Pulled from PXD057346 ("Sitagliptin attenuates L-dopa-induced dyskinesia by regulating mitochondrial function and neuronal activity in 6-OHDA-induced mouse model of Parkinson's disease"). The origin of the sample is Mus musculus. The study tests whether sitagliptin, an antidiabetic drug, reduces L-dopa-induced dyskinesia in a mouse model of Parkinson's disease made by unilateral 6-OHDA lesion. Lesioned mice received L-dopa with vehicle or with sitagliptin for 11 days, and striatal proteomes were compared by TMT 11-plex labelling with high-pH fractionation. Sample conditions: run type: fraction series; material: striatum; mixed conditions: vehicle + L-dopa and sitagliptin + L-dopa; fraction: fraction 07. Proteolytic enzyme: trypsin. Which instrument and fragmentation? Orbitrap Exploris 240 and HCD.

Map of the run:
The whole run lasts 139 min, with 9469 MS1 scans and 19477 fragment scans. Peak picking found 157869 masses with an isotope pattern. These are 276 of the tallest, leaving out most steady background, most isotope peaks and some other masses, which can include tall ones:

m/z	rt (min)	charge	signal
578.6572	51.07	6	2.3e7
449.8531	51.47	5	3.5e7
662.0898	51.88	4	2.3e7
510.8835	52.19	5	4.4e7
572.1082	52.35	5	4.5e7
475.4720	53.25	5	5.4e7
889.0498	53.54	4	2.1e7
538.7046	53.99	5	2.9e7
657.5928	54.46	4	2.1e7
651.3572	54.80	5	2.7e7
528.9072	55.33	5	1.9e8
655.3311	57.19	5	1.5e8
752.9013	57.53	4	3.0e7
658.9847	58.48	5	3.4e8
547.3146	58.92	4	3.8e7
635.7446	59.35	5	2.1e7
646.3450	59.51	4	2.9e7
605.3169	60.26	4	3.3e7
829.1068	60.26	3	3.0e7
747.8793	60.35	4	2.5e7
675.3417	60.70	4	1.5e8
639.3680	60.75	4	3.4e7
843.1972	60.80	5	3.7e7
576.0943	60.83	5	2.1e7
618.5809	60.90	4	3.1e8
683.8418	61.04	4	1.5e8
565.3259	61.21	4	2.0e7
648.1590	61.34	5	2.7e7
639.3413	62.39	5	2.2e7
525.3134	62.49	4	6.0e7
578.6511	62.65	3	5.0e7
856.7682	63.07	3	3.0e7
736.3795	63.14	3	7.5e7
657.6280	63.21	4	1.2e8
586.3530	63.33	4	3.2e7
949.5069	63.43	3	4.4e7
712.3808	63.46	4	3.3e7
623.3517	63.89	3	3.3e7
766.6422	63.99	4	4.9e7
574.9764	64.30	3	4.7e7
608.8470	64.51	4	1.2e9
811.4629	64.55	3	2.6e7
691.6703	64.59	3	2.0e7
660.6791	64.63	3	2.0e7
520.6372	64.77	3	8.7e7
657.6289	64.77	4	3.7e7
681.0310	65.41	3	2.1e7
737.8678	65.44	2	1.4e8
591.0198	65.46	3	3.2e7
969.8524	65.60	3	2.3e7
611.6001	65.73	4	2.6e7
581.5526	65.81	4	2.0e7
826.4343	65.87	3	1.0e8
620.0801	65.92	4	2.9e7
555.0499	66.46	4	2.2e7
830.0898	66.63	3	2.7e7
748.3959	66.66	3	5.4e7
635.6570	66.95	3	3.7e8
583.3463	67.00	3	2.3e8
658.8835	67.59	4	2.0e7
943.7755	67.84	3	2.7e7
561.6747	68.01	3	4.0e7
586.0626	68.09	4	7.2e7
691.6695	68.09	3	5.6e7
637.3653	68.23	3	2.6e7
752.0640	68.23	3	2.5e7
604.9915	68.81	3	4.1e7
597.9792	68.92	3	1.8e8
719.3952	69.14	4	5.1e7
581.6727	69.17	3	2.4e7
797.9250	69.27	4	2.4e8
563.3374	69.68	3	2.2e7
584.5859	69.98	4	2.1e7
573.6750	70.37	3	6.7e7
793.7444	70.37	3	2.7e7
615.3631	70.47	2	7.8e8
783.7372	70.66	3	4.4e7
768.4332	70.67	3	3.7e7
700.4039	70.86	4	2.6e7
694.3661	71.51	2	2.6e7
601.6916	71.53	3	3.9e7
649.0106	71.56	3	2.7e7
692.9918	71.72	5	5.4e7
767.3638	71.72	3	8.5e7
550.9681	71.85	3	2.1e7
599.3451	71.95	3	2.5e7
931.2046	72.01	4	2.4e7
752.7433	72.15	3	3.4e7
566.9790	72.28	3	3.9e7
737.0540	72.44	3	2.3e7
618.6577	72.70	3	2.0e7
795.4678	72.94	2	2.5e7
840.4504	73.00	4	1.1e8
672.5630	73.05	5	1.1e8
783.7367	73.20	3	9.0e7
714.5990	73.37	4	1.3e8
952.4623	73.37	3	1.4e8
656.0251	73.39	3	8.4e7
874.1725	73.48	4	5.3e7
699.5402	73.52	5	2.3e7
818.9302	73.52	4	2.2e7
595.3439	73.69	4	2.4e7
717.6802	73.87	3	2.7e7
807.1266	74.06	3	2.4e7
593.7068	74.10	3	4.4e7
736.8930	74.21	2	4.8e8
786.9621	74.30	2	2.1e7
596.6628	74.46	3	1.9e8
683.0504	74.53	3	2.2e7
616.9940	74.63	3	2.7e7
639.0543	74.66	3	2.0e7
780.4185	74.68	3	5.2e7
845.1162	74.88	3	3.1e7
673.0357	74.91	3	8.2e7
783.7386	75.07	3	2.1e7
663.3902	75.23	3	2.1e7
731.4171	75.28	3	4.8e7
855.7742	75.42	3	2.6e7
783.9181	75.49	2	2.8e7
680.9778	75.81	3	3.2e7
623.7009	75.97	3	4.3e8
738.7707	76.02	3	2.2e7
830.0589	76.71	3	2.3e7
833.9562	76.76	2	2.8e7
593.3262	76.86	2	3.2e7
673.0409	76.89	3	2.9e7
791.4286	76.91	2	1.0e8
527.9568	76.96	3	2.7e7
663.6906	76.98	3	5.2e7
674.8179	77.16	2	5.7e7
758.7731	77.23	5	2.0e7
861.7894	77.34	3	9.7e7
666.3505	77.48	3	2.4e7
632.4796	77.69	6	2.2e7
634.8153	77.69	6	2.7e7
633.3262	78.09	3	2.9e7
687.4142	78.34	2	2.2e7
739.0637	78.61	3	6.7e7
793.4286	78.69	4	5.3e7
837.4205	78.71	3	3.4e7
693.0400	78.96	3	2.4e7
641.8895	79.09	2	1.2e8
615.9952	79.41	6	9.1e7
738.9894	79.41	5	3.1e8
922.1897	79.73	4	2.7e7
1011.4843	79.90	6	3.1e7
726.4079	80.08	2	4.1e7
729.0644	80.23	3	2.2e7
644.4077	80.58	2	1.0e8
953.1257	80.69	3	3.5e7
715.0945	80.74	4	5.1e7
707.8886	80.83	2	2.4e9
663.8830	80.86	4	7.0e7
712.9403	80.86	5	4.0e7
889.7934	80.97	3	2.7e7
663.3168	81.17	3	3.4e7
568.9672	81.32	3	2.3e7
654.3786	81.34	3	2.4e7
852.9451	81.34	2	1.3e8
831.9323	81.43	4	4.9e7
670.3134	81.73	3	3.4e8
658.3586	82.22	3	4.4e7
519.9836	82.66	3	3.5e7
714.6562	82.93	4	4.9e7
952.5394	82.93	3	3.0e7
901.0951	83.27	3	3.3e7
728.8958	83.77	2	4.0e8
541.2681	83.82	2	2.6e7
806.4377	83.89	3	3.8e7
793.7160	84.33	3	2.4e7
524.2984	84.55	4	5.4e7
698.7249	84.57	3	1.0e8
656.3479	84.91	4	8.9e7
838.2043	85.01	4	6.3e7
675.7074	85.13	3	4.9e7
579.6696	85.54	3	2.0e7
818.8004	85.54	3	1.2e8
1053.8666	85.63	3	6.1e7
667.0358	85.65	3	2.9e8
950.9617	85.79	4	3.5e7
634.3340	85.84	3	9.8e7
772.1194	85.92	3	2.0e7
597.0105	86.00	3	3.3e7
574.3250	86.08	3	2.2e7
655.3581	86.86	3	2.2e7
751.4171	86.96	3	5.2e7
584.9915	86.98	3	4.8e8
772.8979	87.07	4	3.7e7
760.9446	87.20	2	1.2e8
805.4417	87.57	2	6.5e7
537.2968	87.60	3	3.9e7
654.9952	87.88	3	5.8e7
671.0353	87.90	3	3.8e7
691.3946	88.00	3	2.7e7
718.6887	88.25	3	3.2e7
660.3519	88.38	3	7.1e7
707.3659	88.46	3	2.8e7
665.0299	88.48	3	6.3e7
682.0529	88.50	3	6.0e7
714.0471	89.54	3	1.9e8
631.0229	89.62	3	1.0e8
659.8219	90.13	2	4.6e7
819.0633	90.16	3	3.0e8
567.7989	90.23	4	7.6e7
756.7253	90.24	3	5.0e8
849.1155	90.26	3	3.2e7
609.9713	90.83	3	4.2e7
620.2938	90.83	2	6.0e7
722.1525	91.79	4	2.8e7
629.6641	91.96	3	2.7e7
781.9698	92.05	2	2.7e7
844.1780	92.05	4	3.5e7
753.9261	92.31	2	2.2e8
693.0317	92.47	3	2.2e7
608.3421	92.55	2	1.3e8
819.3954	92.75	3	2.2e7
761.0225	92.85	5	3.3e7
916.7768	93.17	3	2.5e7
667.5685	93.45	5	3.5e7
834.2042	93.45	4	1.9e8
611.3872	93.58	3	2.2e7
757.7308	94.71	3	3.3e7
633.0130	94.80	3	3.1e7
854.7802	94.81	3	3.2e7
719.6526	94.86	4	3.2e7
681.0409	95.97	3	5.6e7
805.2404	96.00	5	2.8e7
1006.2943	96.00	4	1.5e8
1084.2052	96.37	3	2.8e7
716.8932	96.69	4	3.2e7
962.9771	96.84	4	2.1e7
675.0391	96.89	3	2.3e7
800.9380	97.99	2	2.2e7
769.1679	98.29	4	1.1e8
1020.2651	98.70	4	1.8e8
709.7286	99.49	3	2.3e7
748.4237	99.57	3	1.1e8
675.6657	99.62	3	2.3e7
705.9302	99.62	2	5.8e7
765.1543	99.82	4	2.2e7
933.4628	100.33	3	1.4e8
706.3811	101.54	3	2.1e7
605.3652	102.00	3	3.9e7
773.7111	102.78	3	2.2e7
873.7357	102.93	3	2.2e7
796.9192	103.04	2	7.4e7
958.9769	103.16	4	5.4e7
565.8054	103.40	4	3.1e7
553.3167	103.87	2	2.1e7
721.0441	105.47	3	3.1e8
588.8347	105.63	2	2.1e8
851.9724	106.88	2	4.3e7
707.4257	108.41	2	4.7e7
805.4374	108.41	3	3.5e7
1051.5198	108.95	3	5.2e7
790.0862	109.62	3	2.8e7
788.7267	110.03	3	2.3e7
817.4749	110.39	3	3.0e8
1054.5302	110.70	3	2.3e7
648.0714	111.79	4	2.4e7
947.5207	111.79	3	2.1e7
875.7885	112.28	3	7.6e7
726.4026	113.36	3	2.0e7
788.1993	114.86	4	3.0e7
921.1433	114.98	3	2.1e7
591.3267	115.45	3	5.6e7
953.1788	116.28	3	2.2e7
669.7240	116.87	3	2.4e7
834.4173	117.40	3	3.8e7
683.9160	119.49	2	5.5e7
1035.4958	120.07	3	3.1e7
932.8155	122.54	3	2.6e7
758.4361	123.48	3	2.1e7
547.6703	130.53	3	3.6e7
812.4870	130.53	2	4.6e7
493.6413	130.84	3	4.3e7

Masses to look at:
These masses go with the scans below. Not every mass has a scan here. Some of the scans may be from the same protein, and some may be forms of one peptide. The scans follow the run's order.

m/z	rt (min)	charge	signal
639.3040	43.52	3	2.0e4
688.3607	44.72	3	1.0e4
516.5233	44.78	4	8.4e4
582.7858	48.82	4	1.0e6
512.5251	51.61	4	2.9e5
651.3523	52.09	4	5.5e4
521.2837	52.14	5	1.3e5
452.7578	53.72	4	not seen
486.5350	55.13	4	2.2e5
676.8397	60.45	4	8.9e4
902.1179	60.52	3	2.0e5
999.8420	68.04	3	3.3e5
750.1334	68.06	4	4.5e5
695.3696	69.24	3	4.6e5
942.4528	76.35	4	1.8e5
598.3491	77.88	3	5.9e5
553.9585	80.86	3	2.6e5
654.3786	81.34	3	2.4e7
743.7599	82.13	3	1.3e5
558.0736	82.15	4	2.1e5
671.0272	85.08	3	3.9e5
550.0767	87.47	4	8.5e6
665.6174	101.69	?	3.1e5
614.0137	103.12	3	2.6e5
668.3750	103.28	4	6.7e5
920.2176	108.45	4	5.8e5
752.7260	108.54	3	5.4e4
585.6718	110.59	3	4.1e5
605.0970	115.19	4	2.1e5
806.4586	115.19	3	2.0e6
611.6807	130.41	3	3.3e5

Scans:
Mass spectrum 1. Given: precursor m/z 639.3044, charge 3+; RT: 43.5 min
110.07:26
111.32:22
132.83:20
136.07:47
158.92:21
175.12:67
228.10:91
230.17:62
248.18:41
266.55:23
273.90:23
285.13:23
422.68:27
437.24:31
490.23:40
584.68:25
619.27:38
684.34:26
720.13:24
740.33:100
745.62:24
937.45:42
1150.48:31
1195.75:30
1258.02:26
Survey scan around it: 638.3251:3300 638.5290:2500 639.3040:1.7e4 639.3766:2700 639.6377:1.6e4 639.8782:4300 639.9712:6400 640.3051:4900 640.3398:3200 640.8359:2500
Hits:
1. [+229.1629]-EEGRYDEEIEVYR - 90%
Protein: Transmembrane protein 201 (Tmem201, A2A8U2)
Fragment matches:
740.33,b10^2+
175.12,y1
230.17,intact tag
136.07,Y immonium
937.45,y7
490.23,b6^2+
619.27,b8^2+
437.24,y3
684.34,b4-NH3

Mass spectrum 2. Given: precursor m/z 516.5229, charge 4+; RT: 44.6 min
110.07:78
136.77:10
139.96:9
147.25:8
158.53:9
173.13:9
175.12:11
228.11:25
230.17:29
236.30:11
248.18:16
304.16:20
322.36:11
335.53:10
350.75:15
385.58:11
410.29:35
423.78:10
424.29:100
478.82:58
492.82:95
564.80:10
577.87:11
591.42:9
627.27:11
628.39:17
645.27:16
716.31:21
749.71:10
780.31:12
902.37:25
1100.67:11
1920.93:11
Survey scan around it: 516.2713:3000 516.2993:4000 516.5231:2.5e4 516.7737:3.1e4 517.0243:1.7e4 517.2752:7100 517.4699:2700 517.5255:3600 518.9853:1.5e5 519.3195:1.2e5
Hits:
1. [+229.1629]-LK[+229.1629]FHLGEAEM[+15.9949]EER - 99%
Protein: LanC-like protein 2 (Lancl2, Q9JJK2)
Fragment matches:
424.29,b3^2+
492.82,b4^2+
110.07,H immonium
230.17,intact tag
902.37,y8-CH4SO
716.31,y6-CH4SO
304.16,y2
645.27,y5-CH4SO
350.75,b2^2+
780.31,y6
175.12,y1
385.58,b6^3+
577.87,b6^2+

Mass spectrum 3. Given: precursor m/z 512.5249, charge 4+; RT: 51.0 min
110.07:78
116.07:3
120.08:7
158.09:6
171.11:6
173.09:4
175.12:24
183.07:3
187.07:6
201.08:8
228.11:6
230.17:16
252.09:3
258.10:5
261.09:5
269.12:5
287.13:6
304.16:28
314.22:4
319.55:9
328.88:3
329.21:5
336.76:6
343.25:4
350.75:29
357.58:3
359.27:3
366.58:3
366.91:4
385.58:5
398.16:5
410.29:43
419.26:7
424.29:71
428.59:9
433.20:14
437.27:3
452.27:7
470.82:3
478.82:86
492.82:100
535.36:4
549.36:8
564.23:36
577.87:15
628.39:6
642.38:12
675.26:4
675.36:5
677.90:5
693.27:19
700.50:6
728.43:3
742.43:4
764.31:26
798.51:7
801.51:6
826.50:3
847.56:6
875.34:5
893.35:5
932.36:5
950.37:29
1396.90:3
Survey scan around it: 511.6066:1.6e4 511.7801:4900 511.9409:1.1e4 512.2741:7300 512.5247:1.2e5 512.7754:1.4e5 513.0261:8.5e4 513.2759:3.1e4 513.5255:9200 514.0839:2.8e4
Against scan 2, the neutral mass is about 15.99 Da lighter. The peaks in common include scan 2's b2^2+, b3^2+, b4^2+, b6^2+, b6^3+, y1 and y2. Shifted by that mass: scan 2's y6 to 764.31.
Hits:
1. [+229.1629]-LK[+229.1629]FHLGEAEMEER - 99%
Protein: LanC-like protein 2 (Lancl2, Q9JJK2)
Fragment matches:
492.82,b4^2+
110.07,H immonium
424.29,b3^2+
564.23,y4
950.37,y8
350.75,b2^2+
304.16,y2
764.31,y6
175.12,y1
693.27,y5
230.17,intact tag
577.87,b6^2+
433.20,y3
642.38,b7^2+
428.59,b7^3+
549.36,b5^2+
201.08,int(EA)
120.08,F immonium
452.27,b8^3+
287.13,y2-NH3
187.07,int(GE)
158.09,y1-NH3
700.50,b2
171.11,int(LG)
847.56,b3
258.10,int(GEA)
932.36,y8-H2O
385.58,b6^3+
875.34,y7-H2O
893.35,y7
677.90,b8^2+
261.09,int(EM)
742.43,b9^2+
343.25,b1
675.26,y5-H2O
173.09,int(EA-CO)
366.91,b5^3+ isotope
328.88,b4^3+
183.07,int(EA-H2O)
366.58,b5^3+

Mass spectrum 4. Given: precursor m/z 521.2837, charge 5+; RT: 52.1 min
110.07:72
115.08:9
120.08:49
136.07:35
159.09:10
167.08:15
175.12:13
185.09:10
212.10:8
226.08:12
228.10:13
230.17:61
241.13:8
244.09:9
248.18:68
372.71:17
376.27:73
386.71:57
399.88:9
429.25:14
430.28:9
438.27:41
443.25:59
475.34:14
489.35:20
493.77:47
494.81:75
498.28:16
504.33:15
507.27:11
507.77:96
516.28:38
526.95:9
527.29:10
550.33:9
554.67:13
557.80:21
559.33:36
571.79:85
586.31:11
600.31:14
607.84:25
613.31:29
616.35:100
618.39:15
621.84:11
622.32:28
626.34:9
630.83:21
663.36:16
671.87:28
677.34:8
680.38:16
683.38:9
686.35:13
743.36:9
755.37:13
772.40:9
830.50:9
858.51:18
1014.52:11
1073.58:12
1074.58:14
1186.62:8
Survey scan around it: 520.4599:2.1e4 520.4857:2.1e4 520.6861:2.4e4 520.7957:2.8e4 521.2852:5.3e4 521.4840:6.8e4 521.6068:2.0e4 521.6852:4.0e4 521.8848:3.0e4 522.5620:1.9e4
Hits:
1. [+229.1629]-ERQELEQTQNELTRELK[+229.1629] - 99%
Protein: Kinesin-like protein KIF3B (Kif3b, Q61771)
Fragment matches:
616.35,y8^2+
507.77,b6^2+
571.79,b7^2+
494.81,y6^2+
376.27,y1
230.17,intact tag
443.25,b5^2+
386.71,b4^2+
438.27,y5^2+
559.33,y7^2+
613.31,b8-H2O^2+
622.32,b8^2+
671.87,y9-NH3^2+
607.84,y8-NH3^2+
489.35,y2
858.51,y5-NH3
498.28,b2-NH3
680.38,y9^2+
618.39,y3
755.37,b4-NH3
686.35,b9^2+
226.08,int(NE-H2O)
1014.52,b6
527.29,int(RQEL)
772.40,b4
626.34,b3-NH3
550.33,y7-H2O^2+
743.36,b10^2+
244.09,int(NE)
677.34,b9-H2O^2+

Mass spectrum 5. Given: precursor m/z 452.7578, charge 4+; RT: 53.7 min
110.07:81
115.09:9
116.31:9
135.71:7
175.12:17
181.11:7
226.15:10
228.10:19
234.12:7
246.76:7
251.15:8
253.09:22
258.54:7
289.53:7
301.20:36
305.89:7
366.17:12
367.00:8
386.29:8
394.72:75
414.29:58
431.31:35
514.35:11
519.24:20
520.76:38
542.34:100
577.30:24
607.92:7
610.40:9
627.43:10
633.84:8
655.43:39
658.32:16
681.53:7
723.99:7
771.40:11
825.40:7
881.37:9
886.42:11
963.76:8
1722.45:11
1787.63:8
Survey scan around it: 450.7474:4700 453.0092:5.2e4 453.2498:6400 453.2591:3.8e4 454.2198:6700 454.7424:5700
Hits:
1. [+229.1629]-ALQLLHDIREQSR - 99%
Protein: Citron Rho-interacting kinase (Cit, P49025)
Fragment matches:
542.34,b3
110.07,H immonium
394.72,y6^2+
414.29,b2
655.43,b4
520.76,y8^2+
301.20,b1
577.30,y9^2+
253.09,int(HD)
519.24,y4
175.12,y1
658.32,y5-NH3
366.17,int(LHD)
886.42,y7-NH3
514.35,a3
771.40,y6-NH3
627.43,a4
633.84,y10^2+
251.15,int(LH)
386.29,a2

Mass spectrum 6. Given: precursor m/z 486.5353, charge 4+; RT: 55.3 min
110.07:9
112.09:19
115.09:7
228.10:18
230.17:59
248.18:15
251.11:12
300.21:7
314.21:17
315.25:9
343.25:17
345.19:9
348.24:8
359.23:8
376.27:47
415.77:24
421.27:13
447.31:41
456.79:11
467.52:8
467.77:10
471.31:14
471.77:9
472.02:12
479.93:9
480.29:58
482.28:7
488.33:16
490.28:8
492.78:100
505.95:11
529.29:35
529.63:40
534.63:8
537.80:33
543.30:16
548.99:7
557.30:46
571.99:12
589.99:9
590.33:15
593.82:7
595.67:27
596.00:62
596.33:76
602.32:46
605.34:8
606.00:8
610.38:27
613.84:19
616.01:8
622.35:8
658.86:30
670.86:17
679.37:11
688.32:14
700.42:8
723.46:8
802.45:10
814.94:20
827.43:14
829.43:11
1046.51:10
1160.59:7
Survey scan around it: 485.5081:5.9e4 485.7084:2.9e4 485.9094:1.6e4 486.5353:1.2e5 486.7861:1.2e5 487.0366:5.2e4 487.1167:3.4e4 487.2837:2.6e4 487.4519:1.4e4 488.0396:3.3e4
Hits:
1. [+229.1629]-LQRLEDELNRAK[+229.1629] - 99%
Protein: Desmoplakin (Dsp, E9Q557)
Fragment matches:
492.78,b6^2+
230.17,intact tag
480.29,y6^2+
376.27,y1
557.30,b7^2+
602.32,y8^2+
447.31,y2
529.29,y7-NH3^2+
537.80,y7^2+
658.86,y9^2+
610.38,b3-NH3
415.77,y5^2+
613.84,b8^2+
112.09,R-NH3 immonium
670.86,b9^2+
343.25,b1
314.21,b3^2+
471.31,b2
471.77,y6-NH3^2+
315.25,a1
700.42,y4-NH3
723.46,b4-NH3
359.23,y4^2+
482.28,precursor-NH3^4+

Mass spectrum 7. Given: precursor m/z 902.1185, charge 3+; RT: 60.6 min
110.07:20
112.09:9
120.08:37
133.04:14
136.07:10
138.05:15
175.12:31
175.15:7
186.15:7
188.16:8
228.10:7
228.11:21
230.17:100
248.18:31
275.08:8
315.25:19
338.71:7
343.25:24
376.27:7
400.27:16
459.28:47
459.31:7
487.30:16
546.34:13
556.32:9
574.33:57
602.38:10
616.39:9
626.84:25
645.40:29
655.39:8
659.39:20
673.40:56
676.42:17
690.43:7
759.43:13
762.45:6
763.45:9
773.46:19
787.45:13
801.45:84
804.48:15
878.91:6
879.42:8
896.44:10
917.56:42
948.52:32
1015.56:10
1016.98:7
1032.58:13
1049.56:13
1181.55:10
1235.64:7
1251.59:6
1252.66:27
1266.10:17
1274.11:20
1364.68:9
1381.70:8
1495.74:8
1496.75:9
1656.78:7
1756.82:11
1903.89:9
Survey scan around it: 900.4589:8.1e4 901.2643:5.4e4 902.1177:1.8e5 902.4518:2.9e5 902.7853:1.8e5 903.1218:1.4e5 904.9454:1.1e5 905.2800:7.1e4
Hits:
1. [+229.1629]-LGSSVQFTC[+57.0215]NEGYDLQGSK[+229.1629]R - 99%
Protein: CUB and Sushi multiple domains 2 (Csmd2, V9GX34)
Fragment matches:
230.17,intact tag
801.45,b6
574.33,b4
673.40,b5
459.28,y6^2+
917.56,y6
120.08,F immonium
948.52,b7
175.12,y1
645.40,a5
1252.66,y9
626.84,y9^2+
343.25,b1
659.39,y4-NH3
315.25,a1
773.46,a6
676.42,y4
487.30,b3
400.27,b2
804.48,y5
133.04,C(cam) immonium
1049.56,b8
787.45,y5-NH3
546.34,a4
1032.58,y7
1756.82,y13
896.44,precursor-NH3^3+
136.07,Y immonium
1015.56,y7-NH3
1181.55,y19^2+
602.38,y3-NH3
1364.68,y10-NH3
556.32,b4-H2O
112.09,R-NH3 immonium
1903.89,y14
1496.75,y11 isotope
1381.70,y10
655.39,b5-H2O
275.08,int(C[+57.0215]N)
879.42,y13^2+ isotope
1495.74,y11
459.31,a3
1235.64,y9-NH3
338.71,y4^2+
878.91,y13^2+

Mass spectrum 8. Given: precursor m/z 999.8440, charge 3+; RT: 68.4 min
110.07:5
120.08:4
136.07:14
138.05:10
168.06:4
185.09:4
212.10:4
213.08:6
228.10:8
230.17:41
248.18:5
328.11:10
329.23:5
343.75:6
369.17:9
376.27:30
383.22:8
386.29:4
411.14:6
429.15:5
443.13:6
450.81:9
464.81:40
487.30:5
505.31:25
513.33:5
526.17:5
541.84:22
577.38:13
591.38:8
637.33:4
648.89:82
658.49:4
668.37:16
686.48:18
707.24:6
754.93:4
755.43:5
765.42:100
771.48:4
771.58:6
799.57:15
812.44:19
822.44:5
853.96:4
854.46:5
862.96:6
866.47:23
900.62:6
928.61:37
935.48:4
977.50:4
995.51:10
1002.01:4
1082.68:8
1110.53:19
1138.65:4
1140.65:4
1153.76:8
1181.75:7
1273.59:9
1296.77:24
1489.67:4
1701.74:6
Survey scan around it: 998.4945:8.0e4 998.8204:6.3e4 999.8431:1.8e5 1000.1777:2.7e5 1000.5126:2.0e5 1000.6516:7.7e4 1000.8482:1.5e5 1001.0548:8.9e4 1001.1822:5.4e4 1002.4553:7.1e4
Hits:
1. [+229.1629]-VK[+229.1629]IEPGVDPDDTYN[+0.9840]ETPYEK[+229.1629] - 99%
Protein: Aminopeptidase B (Rnpep, Q8VCT3)
Fragment matches:
765.42,y4
648.89,b8^2+
230.17,intact tag
464.81,b4^2+
928.61,b4
376.27,y1
505.31,y2
1296.77,b8
866.47,y5
541.84,b6^2+
1110.53,y7
812.44,b11^2+
686.48,b2
668.37,y3
799.57,b3
136.07,Y immonium
995.51,y6
328.11,int(DPD)
1273.59,y8
369.17,int(PGVD)
591.38,b7^2+
383.22,y4^2+
1082.68,b6
1153.76,a7
1181.75,b7
771.58,a3
443.13,int(DPDD)
707.24,int(PDDTYN[+0.9840])
862.96,b12^2+
343.75,b2^2+
900.62,a4
1701.74,y12
213.08,int(DP)
854.46,b12-H2O^2+ isotope
487.30,y2-H2O
513.33,b5^2+
755.43,b10^2+ isotope
429.15,int(PDDT)
329.23,b1
1489.67,y10
1002.01,b14^2+
185.09,int(DP-CO)
754.93,b10^2+
658.49,a2
935.48,b13-H2O^2+
977.50,y6-H2O
853.96,b12-H2O^2+

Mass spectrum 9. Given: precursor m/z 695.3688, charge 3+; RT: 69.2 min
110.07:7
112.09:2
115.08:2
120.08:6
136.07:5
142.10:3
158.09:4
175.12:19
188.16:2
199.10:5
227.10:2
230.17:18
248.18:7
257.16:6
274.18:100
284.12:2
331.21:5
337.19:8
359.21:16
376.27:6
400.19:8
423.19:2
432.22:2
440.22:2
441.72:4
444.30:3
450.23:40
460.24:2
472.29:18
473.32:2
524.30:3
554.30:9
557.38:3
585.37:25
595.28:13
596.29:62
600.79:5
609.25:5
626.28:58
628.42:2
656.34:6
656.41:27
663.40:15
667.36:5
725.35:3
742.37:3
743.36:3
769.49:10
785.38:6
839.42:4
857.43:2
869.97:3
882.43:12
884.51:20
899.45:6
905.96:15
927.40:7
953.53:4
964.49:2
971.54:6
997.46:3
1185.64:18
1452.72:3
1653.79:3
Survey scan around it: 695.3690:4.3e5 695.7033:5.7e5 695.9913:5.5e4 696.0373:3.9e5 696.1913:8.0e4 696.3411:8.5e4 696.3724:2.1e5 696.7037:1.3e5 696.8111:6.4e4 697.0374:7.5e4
Hits:
1. [+229.1629]-ELLALDSVDPEGRADVR - 99%
Protein: BAG family molecular chaperone regulator 3 (Bag3, Q9JLV1)
Fragment matches:
274.18,y2
626.28,int(PEGRAD)
450.23,y8^2+
656.41,b4
585.37,b3
884.51,b6
175.12,y1
230.17,intact tag
1185.64,b9
472.29,b2
359.21,b1
905.96,b15^2+
882.43,y8-NH3
769.49,b5
400.19,int(GRAD)
337.19,y6^2+
971.54,b7
899.45,y8
656.34,y6-NH3
257.16,y2-NH3
785.38,y7-NH3
331.21,a1
600.79,y11^2+
199.10,int(PE-CO)
441.72,y8-NH3^2+
158.09,y1-NH3
953.53,b7-H2O
557.38,a3
444.30,a2
997.46,y9-NH3
112.09,R-NH3 immonium
440.22,int(PEGR)
284.12,int(PEG)
460.24,y4
227.10,int(PE)
628.42,a4

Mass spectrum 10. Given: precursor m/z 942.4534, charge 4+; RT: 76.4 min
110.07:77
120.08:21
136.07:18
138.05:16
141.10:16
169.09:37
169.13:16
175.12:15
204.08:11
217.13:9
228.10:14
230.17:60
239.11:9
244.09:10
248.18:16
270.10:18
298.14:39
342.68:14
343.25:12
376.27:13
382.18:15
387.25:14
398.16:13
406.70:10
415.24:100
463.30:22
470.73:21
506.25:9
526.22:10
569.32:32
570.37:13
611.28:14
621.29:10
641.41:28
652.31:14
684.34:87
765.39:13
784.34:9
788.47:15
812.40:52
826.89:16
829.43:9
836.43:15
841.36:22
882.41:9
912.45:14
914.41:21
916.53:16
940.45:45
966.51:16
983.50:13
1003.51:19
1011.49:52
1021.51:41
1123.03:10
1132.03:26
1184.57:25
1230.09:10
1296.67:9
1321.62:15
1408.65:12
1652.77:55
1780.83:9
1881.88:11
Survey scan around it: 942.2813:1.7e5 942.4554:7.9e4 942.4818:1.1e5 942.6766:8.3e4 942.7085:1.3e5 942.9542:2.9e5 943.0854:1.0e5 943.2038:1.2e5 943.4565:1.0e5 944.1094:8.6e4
Hits:
1. [+229.1629]-GQPGDQQAPAEPVPFHTQPFSHYGQALC[+57.0215]VAFR - 99%
Protein: Aminopeptidase B (Rnpep, Q8VCT3)
Fragment matches:
415.24,b2
684.34,b5
110.07,H immonium
230.17,intact tag
1652.77,y14
1011.49,b8
812.40,b6
940.45,b7
1021.51,y9
298.14,int(PAE)
169.09,int(AP)
569.32,b4
1132.03,y19^2+
1184.57,y10
120.08,F immonium
270.10,int(PGD)
136.07,Y immonium
141.10,int(AP-CO)
826.89,y14^2+
1321.62,y11
175.12,y1
836.43,y7
382.18,int(PFH)
387.25,a2
611.28,int(PFHTQ)
912.45,a7
652.31,y5
398.16,int(QPGD)
983.50,a8
765.39,y6
1408.65,y12
1881.88,y16
526.22,int(PGDQQ)
1123.03,y19-H2O^2+
1230.09,y21^2+
244.09,int(DQ)
239.11,int(HT)
1780.83,y15
882.41,y15-NH3^2+

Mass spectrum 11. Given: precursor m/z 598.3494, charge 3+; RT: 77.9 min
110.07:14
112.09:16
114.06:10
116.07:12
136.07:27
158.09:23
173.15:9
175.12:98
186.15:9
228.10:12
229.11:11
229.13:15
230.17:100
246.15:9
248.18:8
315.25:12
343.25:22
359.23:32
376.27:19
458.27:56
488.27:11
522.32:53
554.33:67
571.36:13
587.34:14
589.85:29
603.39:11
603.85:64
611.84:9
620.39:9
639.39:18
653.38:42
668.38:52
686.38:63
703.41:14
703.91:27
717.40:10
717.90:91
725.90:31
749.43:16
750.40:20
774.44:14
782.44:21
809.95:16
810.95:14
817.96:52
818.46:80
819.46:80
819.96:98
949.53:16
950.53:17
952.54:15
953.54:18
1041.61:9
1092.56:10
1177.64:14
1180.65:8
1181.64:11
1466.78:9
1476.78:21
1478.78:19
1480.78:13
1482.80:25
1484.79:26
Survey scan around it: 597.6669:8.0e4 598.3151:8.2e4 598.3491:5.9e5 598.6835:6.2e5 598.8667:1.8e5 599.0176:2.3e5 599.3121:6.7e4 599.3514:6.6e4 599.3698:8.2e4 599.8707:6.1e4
Hits:
1. [+229.1629]-LDLDK[+229.1629]YVEIAR - 99%
Protein: Serine/threonine-protein phosphatase 6 catalytic subunit (Ppp6c, Q9CQR6)
Fragment matches:
230.17,intact tag
175.12,y1
717.90,b8^2+
554.33,y7^2+
603.85,b6^2+
686.38,b4
458.27,b2
522.32,b5^2+
668.38,y9^2+
653.38,b7^2+
359.23,y3
725.90,y10^2+
136.07,Y immonium
158.09,y1-NH3
343.25,b1
750.40,y6
749.43,int(LDK[+229.1629]Y)
112.09,R-NH3 immonium
229.13,y2-NH3
774.44,b9^2+
587.34,y5
571.36,b3
315.25,a1
229.11,int(DL)
488.27,y4
246.15,y2
620.39,int(K[+229.1629]YV)
611.84,y8^2+

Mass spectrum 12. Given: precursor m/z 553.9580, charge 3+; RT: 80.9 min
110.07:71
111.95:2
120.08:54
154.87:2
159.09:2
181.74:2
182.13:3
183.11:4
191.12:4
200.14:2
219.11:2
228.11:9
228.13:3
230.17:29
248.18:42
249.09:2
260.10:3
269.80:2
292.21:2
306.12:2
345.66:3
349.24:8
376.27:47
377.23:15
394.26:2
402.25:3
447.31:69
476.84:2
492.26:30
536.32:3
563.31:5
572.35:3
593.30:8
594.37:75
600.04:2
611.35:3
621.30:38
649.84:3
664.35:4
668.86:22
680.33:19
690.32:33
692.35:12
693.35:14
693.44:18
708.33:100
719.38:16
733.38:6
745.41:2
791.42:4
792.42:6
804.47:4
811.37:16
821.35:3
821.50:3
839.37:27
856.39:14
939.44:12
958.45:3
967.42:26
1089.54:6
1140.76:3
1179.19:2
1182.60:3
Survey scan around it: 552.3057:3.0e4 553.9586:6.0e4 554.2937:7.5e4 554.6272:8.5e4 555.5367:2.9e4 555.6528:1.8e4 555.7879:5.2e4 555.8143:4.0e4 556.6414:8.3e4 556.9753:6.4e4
Hits:
1. [+229.1629]-FDESMQVFAK[+229.1629] - 99%
Protein: MKIAA0770 protein (mKIAA0770, Q6ZQ51)
Fragment matches:
708.33,b4
594.37,y3
447.31,y2
120.08,F immonium
376.27,y1
621.30,b3
690.32,b4-H2O
492.26,b2
230.17,intact tag
839.37,b5
967.42,b6
680.33,a4
693.44,y4
811.37,a5
377.23,b1
939.44,a6
593.30,a3
349.24,a1
191.12,int(FA-CO)
804.47,y5-NH3
821.35,b5-H2O
228.13,int(QV)
821.50,y5
260.10,int(MQ)
219.11,int(FA)
200.14,int(QV-CO)

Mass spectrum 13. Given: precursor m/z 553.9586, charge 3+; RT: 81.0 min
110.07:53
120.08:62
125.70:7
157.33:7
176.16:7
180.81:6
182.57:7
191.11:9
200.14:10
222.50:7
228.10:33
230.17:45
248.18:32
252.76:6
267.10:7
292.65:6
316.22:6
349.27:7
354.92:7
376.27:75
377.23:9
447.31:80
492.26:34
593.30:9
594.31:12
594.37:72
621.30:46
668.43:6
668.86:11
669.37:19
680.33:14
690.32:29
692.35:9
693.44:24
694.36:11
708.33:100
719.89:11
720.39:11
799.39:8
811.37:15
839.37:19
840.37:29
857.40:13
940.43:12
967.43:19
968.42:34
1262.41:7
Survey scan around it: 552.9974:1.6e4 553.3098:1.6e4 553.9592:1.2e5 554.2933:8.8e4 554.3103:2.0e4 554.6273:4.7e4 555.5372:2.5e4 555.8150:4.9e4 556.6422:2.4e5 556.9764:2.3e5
The same precursor as scan 12 and at about the same time. Recurring here: that scan's b3, b4, b5, b6, y1, y2, y3 and y4.
Hits:
1. [+229.1629]-FDESMQVFAK[+229.1629] - 99%
Protein: MKIAA0770 protein (mKIAA0770, Q6ZQ51)
Fragment matches:
708.33,b4
447.31,y2
376.27,y1
594.37,y3
120.08,F immonium
621.30,b3
230.17,intact tag
492.26,b2
690.32,b4-H2O
693.44,y4
839.37,b5
967.43,b6
811.37,a5
680.33,a4
593.30,a3
377.23,b1

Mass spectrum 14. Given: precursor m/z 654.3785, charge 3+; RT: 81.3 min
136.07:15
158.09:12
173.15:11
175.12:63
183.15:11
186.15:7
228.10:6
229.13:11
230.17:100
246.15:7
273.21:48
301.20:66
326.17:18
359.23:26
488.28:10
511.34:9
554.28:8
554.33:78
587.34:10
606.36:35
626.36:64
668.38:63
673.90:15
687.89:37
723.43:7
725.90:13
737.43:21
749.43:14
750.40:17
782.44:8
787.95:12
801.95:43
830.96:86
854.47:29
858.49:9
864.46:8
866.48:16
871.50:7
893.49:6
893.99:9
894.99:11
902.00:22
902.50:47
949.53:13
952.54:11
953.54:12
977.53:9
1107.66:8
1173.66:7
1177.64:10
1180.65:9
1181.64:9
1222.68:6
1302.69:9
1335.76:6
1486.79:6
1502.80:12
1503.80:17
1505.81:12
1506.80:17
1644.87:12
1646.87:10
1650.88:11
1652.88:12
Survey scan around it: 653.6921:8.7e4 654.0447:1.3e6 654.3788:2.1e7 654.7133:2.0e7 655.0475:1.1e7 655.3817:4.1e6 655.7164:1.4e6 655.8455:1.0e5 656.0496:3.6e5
Relative to scan 11, the neutral mass is about 168.09 Da heavier. Shared peaks include scan 11's y2, y3, y4, y5, y6, y7^2+, y9^2+ and y10^2+. Moved by the same mass, divided by the ion's charge: that scan's b1 to 511.34 (b3 here), b2 to 626.36 (b4 here), b4 to 854.47 (b6 here), b5^2+ to 606.36 (b7^2+ here), b6^2+ to 687.89 (b8^2+ here).
Hits:
1. [+229.1629]-APLDLDK[+229.1629]YVEIAR - 99%
Protein: Serine/threonine-protein phosphatase 6 catalytic subunit (Ppp6c, Q9CQR6)
Fragment matches:
230.17,intact tag
830.96,y12^2+
554.33,y7^2+
301.20,b1
626.36,b4
668.38,y9^2+
175.12,y1
273.21,a1
801.95,b10^2+
687.89,b8^2+
606.36,b7^2+
854.47,b6
359.23,y3
737.43,b9^2+
326.17,int(PLD)
750.40,y6
136.07,Y immonium
749.43,int(LDK[+229.1629]Y)
725.90,y10^2+
158.09,y1-NH3
229.13,y2-NH3
587.34,y5
488.28,y4
511.34,b3
858.49,b11^2+
782.44,y11^2+
1107.66,y7
246.15,y2
1335.76,y9
1222.68,y8

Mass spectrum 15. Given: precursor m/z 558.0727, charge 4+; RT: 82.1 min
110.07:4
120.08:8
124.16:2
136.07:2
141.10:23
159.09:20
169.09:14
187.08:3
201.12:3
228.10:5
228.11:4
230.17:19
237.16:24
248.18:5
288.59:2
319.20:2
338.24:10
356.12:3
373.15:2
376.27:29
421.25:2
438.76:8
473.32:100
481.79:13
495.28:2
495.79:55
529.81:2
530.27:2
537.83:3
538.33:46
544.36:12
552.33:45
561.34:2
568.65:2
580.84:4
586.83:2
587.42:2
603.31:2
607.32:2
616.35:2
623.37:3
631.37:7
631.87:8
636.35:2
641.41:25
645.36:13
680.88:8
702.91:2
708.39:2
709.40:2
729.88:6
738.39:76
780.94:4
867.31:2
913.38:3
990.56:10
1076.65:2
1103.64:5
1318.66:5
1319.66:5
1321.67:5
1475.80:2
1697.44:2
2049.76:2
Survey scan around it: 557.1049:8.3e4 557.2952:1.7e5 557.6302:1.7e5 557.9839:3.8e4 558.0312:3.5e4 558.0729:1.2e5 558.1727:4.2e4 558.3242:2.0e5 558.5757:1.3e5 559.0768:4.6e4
Hits:
1. [+229.1629]-K[+229.1629]AW[+31.9898]NIWADIPAPK[+229.1629] - 90%
Protein: Alpha-aminoadipic semialdehyde dehydrogenase (Aldh7a1, Q9DBF1)
Fragment matches:
473.32,y2
738.39,b8^2+
495.79,b4^2+
552.33,b5^2+
376.27,y1
641.41,y4
237.16,y2^2+
141.10,int(PA-CO)
159.09,W immonium
230.17,intact tag
169.09,int(PA)
645.36,b6^2+
544.36,y3
990.56,b4
438.76,b3^2+
680.88,b7^2+
729.88,b8-NH3^2+
1103.64,b5
373.15,int(WAD)
636.35,b6-H2O^2+
587.42,b1

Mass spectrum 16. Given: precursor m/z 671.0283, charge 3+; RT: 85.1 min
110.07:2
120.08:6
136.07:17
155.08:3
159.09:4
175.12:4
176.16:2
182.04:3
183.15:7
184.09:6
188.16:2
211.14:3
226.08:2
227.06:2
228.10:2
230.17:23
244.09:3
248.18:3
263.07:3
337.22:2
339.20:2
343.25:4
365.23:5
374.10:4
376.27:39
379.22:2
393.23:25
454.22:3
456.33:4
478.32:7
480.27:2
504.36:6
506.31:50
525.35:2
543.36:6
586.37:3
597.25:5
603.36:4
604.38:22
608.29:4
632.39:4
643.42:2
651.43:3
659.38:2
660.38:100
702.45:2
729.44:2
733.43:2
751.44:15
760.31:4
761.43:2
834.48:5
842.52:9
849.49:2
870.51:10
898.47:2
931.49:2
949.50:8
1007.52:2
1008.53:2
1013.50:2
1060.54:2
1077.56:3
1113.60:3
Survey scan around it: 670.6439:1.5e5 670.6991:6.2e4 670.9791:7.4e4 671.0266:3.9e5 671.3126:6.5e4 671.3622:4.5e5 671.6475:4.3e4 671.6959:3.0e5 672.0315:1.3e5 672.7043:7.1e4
Hits:
1. [+229.1629]-YLPGPLQDM[+15.9949]FK[+100.0160]K[+229.1629] - 90%
Protein: Complexin-1 (Cplx1, P63040) (or a close relative)
Fragment matches:
660.38,b4
506.31,b2
376.27,y1
393.23,b1
230.17,intact tag
604.38,y2
136.07,Y immonium
751.44,y3
870.51,b6
842.52,a6
949.50,y5-CH4SO
478.32,a2
183.15,int(LP-CO)
120.08,F immonium
834.48,y4-CH4SO
365.23,a1
603.36,b3
632.39,a4
608.29,int(PGPLQD)
1113.60,b8
244.09,int(QD)
155.08,int(PG)
263.07,int(DM[+15.9949])
586.37,y2-H2O
1077.56,y6-CH4SO
211.14,int(LP)
454.22,int(PLQD)
339.20,int(PLQ)
898.47,y4
1013.50,y5
733.43,y3-H2O

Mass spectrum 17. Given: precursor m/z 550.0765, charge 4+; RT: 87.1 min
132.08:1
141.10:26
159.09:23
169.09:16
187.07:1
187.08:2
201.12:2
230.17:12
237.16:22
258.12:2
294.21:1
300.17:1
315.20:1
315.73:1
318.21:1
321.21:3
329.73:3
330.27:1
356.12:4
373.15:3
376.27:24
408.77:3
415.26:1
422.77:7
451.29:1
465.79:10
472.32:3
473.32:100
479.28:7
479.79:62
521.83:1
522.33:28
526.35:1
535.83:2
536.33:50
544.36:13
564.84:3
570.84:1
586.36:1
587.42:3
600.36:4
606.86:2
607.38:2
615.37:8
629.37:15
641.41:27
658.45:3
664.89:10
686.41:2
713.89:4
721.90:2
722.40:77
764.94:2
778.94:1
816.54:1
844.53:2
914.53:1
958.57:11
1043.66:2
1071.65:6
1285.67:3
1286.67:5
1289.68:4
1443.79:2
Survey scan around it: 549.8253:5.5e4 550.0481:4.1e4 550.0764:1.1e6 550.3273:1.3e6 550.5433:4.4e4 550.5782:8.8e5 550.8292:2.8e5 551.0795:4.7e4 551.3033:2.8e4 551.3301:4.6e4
Compared with scan 15, this peptide measures about 31.98 Da lighter. Recurring here: that scan's b1, y1, y2, y2^2+, y3 and y4. Shifted by that mass, divided by the ion's charge: that scan's b3^2+ to 422.77, b4 to 958.57, b4^2+ to 479.79, b5 to 1071.65, b5^2+ to 536.33.
Hits:
1. [+229.1629]-K[+229.1629]AWNIWADIPAPK[+229.1629] - 99%
Protein: Alpha-aminoadipic semialdehyde dehydrogenase (Aldh7a1, Q9DBF1)
Fragment matches:
473.32,y2
722.40,b8^2+
479.79,b4^2+
536.33,b5^2+
641.41,y4
141.10,int(PA-CO)
376.27,y1
159.09,W immonium
237.16,y2^2+
169.09,int(PA)
629.37,b6^2+
544.36,y3
230.17,intact tag
958.57,b4
664.89,b7^2+
422.77,b3^2+
1071.65,b5
713.89,b8-NH3^2+
373.15,int(WAD)
321.21,y4^2+
329.73,b2^2+
587.42,b1
658.45,b2
1443.79,b8
844.53,b3
1043.66,a5
258.12,int(AW)
300.17,int(IW)
816.54,a3
778.94,b9^2+
526.35,y3-H2O
294.21,b1^2+
187.07,int(AD)

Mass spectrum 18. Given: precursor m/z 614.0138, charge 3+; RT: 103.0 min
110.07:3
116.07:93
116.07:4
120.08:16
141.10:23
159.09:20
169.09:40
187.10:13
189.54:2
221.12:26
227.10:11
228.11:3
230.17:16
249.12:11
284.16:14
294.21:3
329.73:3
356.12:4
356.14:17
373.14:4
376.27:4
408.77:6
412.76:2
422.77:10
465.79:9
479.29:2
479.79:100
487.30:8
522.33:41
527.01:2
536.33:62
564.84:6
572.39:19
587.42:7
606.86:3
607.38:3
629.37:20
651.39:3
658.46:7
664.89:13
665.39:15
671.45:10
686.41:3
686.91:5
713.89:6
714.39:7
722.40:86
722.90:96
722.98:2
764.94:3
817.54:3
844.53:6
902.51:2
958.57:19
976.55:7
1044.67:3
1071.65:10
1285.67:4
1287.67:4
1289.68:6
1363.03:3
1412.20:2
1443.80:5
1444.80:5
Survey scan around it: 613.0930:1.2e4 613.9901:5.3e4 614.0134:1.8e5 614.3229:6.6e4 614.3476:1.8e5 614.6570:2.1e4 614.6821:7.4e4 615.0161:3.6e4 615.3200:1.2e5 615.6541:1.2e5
Compared with scan 17, this peptide measures about 357.26 Da lighter. The peaks in common include that scan's b4, b4^2+, b5, b5^2+, b6^2+, b7^2+, b8 and b8^2+. Moved by the same mass: scan 17's y2 to 116.07 (y1 here), y3 to 187.10 (y2 here), y4 to 284.16 (y3 here).
Hits:
1. [+229.1629]-K[+229.1629]AWNIWADIPAP - 99%
Protein: Alpha-aminoadipic semialdehyde dehydrogenase (Aldh7a1, Q9DBF1)
Fragment matches:
479.79,b4^2+
722.90,b8^2+ isotope
116.07,y1
722.40,b8^2+
536.33,b5^2+
169.09,y2-H2O
629.37,b6^2+
159.09,W immonium
958.57,b4
230.17,intact tag
665.39,b7^2+ isotope
284.16,y3
664.89,b7^2+
187.10,y2
1071.65,b5
422.77,b3^2+
658.46,b2
714.39,b8-NH3^2+ isotope
587.42,b1
713.89,b8-NH3^2+
844.53,b3
1444.80,b8 isotope
1443.80,b8
373.14,int(WAD)
329.73,b2^2+
294.21,b1^2+

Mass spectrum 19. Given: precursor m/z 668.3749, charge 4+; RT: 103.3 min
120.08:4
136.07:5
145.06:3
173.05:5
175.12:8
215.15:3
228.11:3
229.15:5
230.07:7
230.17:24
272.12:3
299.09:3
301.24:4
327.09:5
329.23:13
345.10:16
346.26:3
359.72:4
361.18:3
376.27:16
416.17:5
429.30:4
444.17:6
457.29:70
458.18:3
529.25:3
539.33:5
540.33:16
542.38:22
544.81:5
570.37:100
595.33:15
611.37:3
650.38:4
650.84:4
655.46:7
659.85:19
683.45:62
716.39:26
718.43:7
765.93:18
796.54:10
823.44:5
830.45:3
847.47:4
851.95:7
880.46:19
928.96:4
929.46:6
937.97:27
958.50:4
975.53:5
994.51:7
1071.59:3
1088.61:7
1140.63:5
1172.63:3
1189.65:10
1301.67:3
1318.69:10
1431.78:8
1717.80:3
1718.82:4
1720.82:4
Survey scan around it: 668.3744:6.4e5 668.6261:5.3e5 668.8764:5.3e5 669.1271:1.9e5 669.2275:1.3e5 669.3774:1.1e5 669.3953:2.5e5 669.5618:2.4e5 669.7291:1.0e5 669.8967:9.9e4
Hits:
1. [+229.1629]-VQLLLN[+0.9840]GGDVLETLQEK[+229.1629]GER - 99%
Protein: Glutamate--cysteine ligase catalytic subunit (Gclc, P97494)
Fragment matches:
570.37,b3
457.29,b2
683.45,b4
937.97,y15^2+
716.39,y10^2+
230.17,intact tag
542.38,a3
659.85,y9^2+
880.46,y14^2+
765.93,y11^2+
345.10,int(N[+0.9840]GGD)
595.33,y8^2+
329.23,b1
1318.69,y9
796.54,b5
1189.65,y8
1431.78,y10
175.12,y1
851.95,y13^2+
1088.61,y7
655.46,a4
230.07,int(N[+0.9840]GG)
718.43,y4
994.51,y16^2+
929.46,y15-NH3^2+
975.53,y6
173.05,int(N[+0.9840]G)
823.44,y12^2+
544.81,y7^2+
1140.63,b9
958.50,y6-NH3
359.72,y4^2+
301.24,a1
928.96,y15-H2O^2+
429.30,a2
650.84,y9-H2O^2+
847.47,y5
1071.59,y7-NH3
1301.67,y9-NH3
361.18,y3
145.06,int(N[+0.9840]G-CO)
1172.63,y8-NH3
830.45,y5-NH3
272.12,int(GDV)

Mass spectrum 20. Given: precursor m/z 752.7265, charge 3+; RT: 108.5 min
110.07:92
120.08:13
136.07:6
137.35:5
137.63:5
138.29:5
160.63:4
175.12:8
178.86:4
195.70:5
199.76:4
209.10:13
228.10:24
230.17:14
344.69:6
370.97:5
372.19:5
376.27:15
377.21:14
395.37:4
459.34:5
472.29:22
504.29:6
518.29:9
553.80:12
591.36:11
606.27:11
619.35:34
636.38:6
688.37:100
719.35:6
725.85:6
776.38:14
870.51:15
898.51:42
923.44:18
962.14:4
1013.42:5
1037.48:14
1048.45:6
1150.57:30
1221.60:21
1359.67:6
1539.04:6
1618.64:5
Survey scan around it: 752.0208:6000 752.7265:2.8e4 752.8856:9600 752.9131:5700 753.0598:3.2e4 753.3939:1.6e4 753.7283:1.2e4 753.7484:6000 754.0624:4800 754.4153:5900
Hits:
1. [+229.1629]-ELFS[-18.0106]PLHALNFGIGGDTTR - 90%
Protein: Platelet-activating factor acetylhydrolase IB subunit alpha2 (Pafah1b2, Q61206)
Fragment matches:
688.37,b4
110.07,H immonium
898.51,b6
619.35,b3
1150.57,y11
472.29,b2
1221.60,y12
923.44,y9
870.51,a6
230.17,intact tag
776.38,y8
377.21,y3
1037.48,y10
209.10,int(HA)
120.08,F immonium
553.80,b8^2+
606.27,y6
591.36,a3
518.29,b7^2+
175.12,y1
719.35,y7

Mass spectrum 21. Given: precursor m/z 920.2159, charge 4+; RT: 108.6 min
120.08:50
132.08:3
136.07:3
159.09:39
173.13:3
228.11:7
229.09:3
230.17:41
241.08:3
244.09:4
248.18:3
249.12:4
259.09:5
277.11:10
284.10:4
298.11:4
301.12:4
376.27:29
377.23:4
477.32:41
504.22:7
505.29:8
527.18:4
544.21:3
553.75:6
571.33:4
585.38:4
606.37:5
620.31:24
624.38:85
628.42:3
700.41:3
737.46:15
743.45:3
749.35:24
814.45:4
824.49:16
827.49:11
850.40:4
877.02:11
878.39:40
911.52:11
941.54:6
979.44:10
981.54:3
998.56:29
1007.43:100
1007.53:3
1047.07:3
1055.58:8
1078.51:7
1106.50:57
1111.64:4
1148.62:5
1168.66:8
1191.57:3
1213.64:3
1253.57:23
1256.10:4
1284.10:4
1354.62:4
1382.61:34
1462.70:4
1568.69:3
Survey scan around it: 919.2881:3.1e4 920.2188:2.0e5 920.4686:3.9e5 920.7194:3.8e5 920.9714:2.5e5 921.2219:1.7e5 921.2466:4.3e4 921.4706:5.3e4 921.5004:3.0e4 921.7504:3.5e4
Hits:
1. [+229.1629]-FQDEEEVFEWNNEVK[+229.1629]QGLSSSIFTK[+229.1629] - 99%
Protein: Alpha-aminoadipic semialdehyde dehydrogenase (Aldh7a1, Q9DBF1)
Fragment matches:
1007.43,b6
624.38,y3
1106.50,b7
120.08,F immonium
477.32,y2
230.17,intact tag
878.39,b5
159.09,W immonium
1382.61,b9
376.27,y1
998.56,y7
749.35,b4
620.31,b3
1253.57,b8
824.49,y5
737.46,y4
827.49,y11^2+
877.02,y12^2+
911.52,y6
979.44,a6
277.11,int(FE)
505.29,b2
1168.66,y9
1055.58,y15^2+
1078.51,a7
941.54,y13^2+
259.09,int(EE)
606.37,y3-H2O
1148.62,y16^2+
301.12,int(WN)
244.09,int(QD)
249.12,int(FT)
850.40,a5
1111.64,y8
377.23,b1
585.38,int(VK[+229.1629]Q)
1354.62,a9
1284.10,b17^2+
229.09,int(NN)
241.08,int(EE-H2O)
1191.57,b15^2+
1047.07,y15-NH3^2+
1568.69,b10
544.21,int(EWNN)
700.41,int(NEVK[+229.1629])

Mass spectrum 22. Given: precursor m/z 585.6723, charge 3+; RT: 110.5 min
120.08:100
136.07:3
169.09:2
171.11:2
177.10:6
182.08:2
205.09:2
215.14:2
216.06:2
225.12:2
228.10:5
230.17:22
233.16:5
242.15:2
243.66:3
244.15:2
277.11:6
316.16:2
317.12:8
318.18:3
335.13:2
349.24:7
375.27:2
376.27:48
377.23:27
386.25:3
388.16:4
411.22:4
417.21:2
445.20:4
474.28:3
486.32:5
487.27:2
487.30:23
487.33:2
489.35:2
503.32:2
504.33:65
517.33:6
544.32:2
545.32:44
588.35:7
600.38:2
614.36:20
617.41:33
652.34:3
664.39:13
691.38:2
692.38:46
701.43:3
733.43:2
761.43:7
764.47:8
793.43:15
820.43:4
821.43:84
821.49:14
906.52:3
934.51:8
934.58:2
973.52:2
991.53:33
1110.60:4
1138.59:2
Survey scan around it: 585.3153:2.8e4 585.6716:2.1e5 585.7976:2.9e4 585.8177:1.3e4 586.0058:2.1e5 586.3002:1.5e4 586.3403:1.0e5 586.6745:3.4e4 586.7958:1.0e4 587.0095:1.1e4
Hits:
1. [+229.1629]-FPAFELGFLQK[+229.1629] - 99%
Protein: LanC-like protein 2 (Lancl2, Q9JJK2)
Fragment matches:
120.08,F immonium
821.43,b5
504.33,y2
376.27,y1
692.38,b4
545.32,b3
991.53,b7
617.41,y3
377.23,b1
487.30,y2-NH3
230.17,intact tag
793.43,a5
821.49,y5
664.39,a4
764.47,y4
934.51,b6
349.24,a1
277.11,int(FE)
517.33,a3
177.10,int(GF-CO)
486.32,y2-H2O
1110.60,a8
445.20,int(PAFE)
906.52,a6
474.28,b2
318.18,int(LGF)
205.09,int(GF)
316.16,int(PAF)
1138.59,b8
600.38,y3-NH3
169.09,int(PA)
244.15,y2-NH3^2+
242.15,int(LQ)
934.58,y6
973.52,b7-H2O
171.11,int(LG)

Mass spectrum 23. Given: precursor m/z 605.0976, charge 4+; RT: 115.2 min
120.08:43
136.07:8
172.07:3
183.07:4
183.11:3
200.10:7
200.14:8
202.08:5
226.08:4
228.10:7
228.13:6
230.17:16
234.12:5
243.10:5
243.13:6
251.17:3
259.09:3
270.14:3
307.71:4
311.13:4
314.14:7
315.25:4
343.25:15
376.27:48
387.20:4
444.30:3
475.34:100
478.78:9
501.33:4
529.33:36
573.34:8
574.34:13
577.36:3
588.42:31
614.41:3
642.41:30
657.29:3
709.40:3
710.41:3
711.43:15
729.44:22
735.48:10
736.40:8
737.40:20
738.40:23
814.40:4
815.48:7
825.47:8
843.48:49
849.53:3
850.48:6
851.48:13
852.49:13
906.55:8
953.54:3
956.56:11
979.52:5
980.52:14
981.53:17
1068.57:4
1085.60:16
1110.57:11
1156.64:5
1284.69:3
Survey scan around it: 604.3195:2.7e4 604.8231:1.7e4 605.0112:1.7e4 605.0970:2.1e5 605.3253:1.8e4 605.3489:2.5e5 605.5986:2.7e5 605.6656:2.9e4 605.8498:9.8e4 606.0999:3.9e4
Hits:
1. [+229.1629]-LWISNLEAQNLGNFIVK[+229.1629] - 99%
Protein: Regulator of G-protein signaling 9 (Rgs9, O54828)
Fragment matches:
475.34,y2
843.48,b5
376.27,y1
120.08,F immonium
529.33,b2
588.42,y3
642.41,b3
729.44,b4
230.17,intact tag
1085.60,b7
711.43,b4-H2O
343.25,b1
956.56,b6
735.48,y4
200.14,int(NL-CO)
906.55,y6
825.47,b5-H2O
815.48,a5
314.14,int(AQN)
200.10,int(AQ)
228.13,int(NL)
243.13,int(LE)
1156.64,b8
243.10,int(QN)
202.08,int(SN)
315.25,a1
501.33,a2
1068.57,b7-NH3
387.20,int(WIS)
849.53,y5
172.07,int(GN)
1284.69,b9
614.41,a3

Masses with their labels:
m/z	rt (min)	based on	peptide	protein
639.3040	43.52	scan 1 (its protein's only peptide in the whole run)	[+229.1629]-EEGRYDEEIEVYR	Tmem201 (rests on one peptide)
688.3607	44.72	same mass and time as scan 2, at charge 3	[+229.1629]-LK[+229.1629]FHLGEAEM[+15.9949]EER	Lancl2
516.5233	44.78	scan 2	[+229.1629]-LK[+229.1629]FHLGEAEM[+15.9949]EER	Lancl2
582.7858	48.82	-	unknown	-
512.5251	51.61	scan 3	[+229.1629]-LK[+229.1629]FHLGEAEMEER	Lancl2
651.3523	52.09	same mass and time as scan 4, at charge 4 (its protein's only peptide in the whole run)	[+229.1629]-ERQELEQTQNELTRELK[+229.1629]	Kif3b (rests on one peptide)
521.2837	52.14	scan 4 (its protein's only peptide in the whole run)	[+229.1629]-ERQELEQTQNELTRELK[+229.1629]	Kif3b (rests on one peptide)
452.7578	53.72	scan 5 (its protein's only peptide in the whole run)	[+229.1629]-ALQLLHDIREQSR	Cit (rests on one peptide)
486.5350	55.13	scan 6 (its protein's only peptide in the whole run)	[+229.1629]-LQRLEDELNRAK[+229.1629]	Dsp (rests on one peptide)
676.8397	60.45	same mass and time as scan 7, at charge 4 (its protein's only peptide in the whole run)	[+229.1629]-LGSSVQFTC[+57.0215]NEGYDLQGSK[+229.1629]R	Csmd2 (rests on one peptide)
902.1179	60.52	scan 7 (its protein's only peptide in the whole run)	[+229.1629]-LGSSVQFTC[+57.0215]NEGYDLQGSK[+229.1629]R	Csmd2 (rests on one peptide)
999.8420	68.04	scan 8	[+229.1629]-VK[+229.1629]IEPGVDPDDTYN[+0.9840]ETPYEK[+229.1629]	Rnpep
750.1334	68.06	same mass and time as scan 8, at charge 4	[+229.1629]-VK[+229.1629]IEPGVDPDDTYN[+0.9840]ETPYEK[+229.1629]	Rnpep
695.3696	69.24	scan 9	[+229.1629]-ELLALDSVDPEGRADVR	Bag3
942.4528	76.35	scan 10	[+229.1629]-GQPGDQQAPAEPVPFHTQPFSHYGQALC[+57.0215]VAFR	Rnpep
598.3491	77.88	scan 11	[+229.1629]-LDLDK[+229.1629]YVEIAR	Ppp6c
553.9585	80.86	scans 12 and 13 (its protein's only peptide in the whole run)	[+229.1629]-FDESMQVFAK[+229.1629]	MKIAA0770 protein (Q6ZQ51) (rests on one peptide)
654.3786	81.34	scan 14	[+229.1629]-APLDLDK[+229.1629]YVEIAR	Ppp6c
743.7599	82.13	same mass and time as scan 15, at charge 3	[+229.1629]-K[+229.1629]AW[+31.9898]NIWADIPAPK[+229.1629]	Aldh7a1
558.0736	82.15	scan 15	[+229.1629]-K[+229.1629]AW[+31.9898]NIWADIPAPK[+229.1629]	Aldh7a1
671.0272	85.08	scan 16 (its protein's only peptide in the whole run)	[+229.1629]-YLPGPLQDM[+15.9949]FK[+100.0160]K[+229.1629]	Cplx1 (or a close relative) (rests on one peptide)
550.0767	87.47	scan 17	[+229.1629]-K[+229.1629]AWNIWADIPAPK[+229.1629]	Aldh7a1
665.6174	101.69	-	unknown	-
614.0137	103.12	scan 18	[+229.1629]-K[+229.1629]AWNIWADIPAP	Aldh7a1
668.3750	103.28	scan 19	[+229.1629]-VQLLLN[+0.9840]GGDVLETLQEK[+229.1629]GER	Gclc
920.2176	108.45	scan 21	[+229.1629]-FQDEEEVFEWNNEVK[+229.1629]QGLSSSIFTK[+229.1629]	Aldh7a1
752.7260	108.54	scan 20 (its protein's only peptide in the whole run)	[+229.1629]-ELFS[-18.0106]PLHALNFGIGGDTTR	Pafah1b2 (rests on one peptide)
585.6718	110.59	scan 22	[+229.1629]-FPAFELGFLQK[+229.1629]	Lancl2
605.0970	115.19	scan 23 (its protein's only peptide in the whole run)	[+229.1629]-LWISNLEAQNLGNFIVK[+229.1629]	Rgs9 (rests on one peptide)
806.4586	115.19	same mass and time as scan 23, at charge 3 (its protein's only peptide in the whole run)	[+229.1629]-LWISNLEAQNLGNFIVK[+229.1629]	Rgs9 (rests on one peptide)
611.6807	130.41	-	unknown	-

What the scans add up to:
- Scans 2, 3 and 22: 2 peptides of LanC-like protein 2 (Lancl2, Q9JJK2). These scans cover residues 9-21 and 439-449 of its 450 residues.
- Scans 8 and 10: 2 peptides of Aminopeptidase B (Rnpep, Q8VCT3). These scans cover residues 96-127 and 397-416 of its 650 residues.
- Scans 11 and 14: 2 peptides of Serine/threonine-protein phosphatase 6 catalytic subunit (Ppp6c, Q9CQR6). These scans cover residues 2-14 of its 305 residues.
- Scans 15, 17, 18 and 21: 3 peptides of Alpha-aminoadipic semialdehyde dehydrogenase (Aldh7a1, Q9DBF1). These scans cover residues 97-109 and 438-462 of its 539 residues.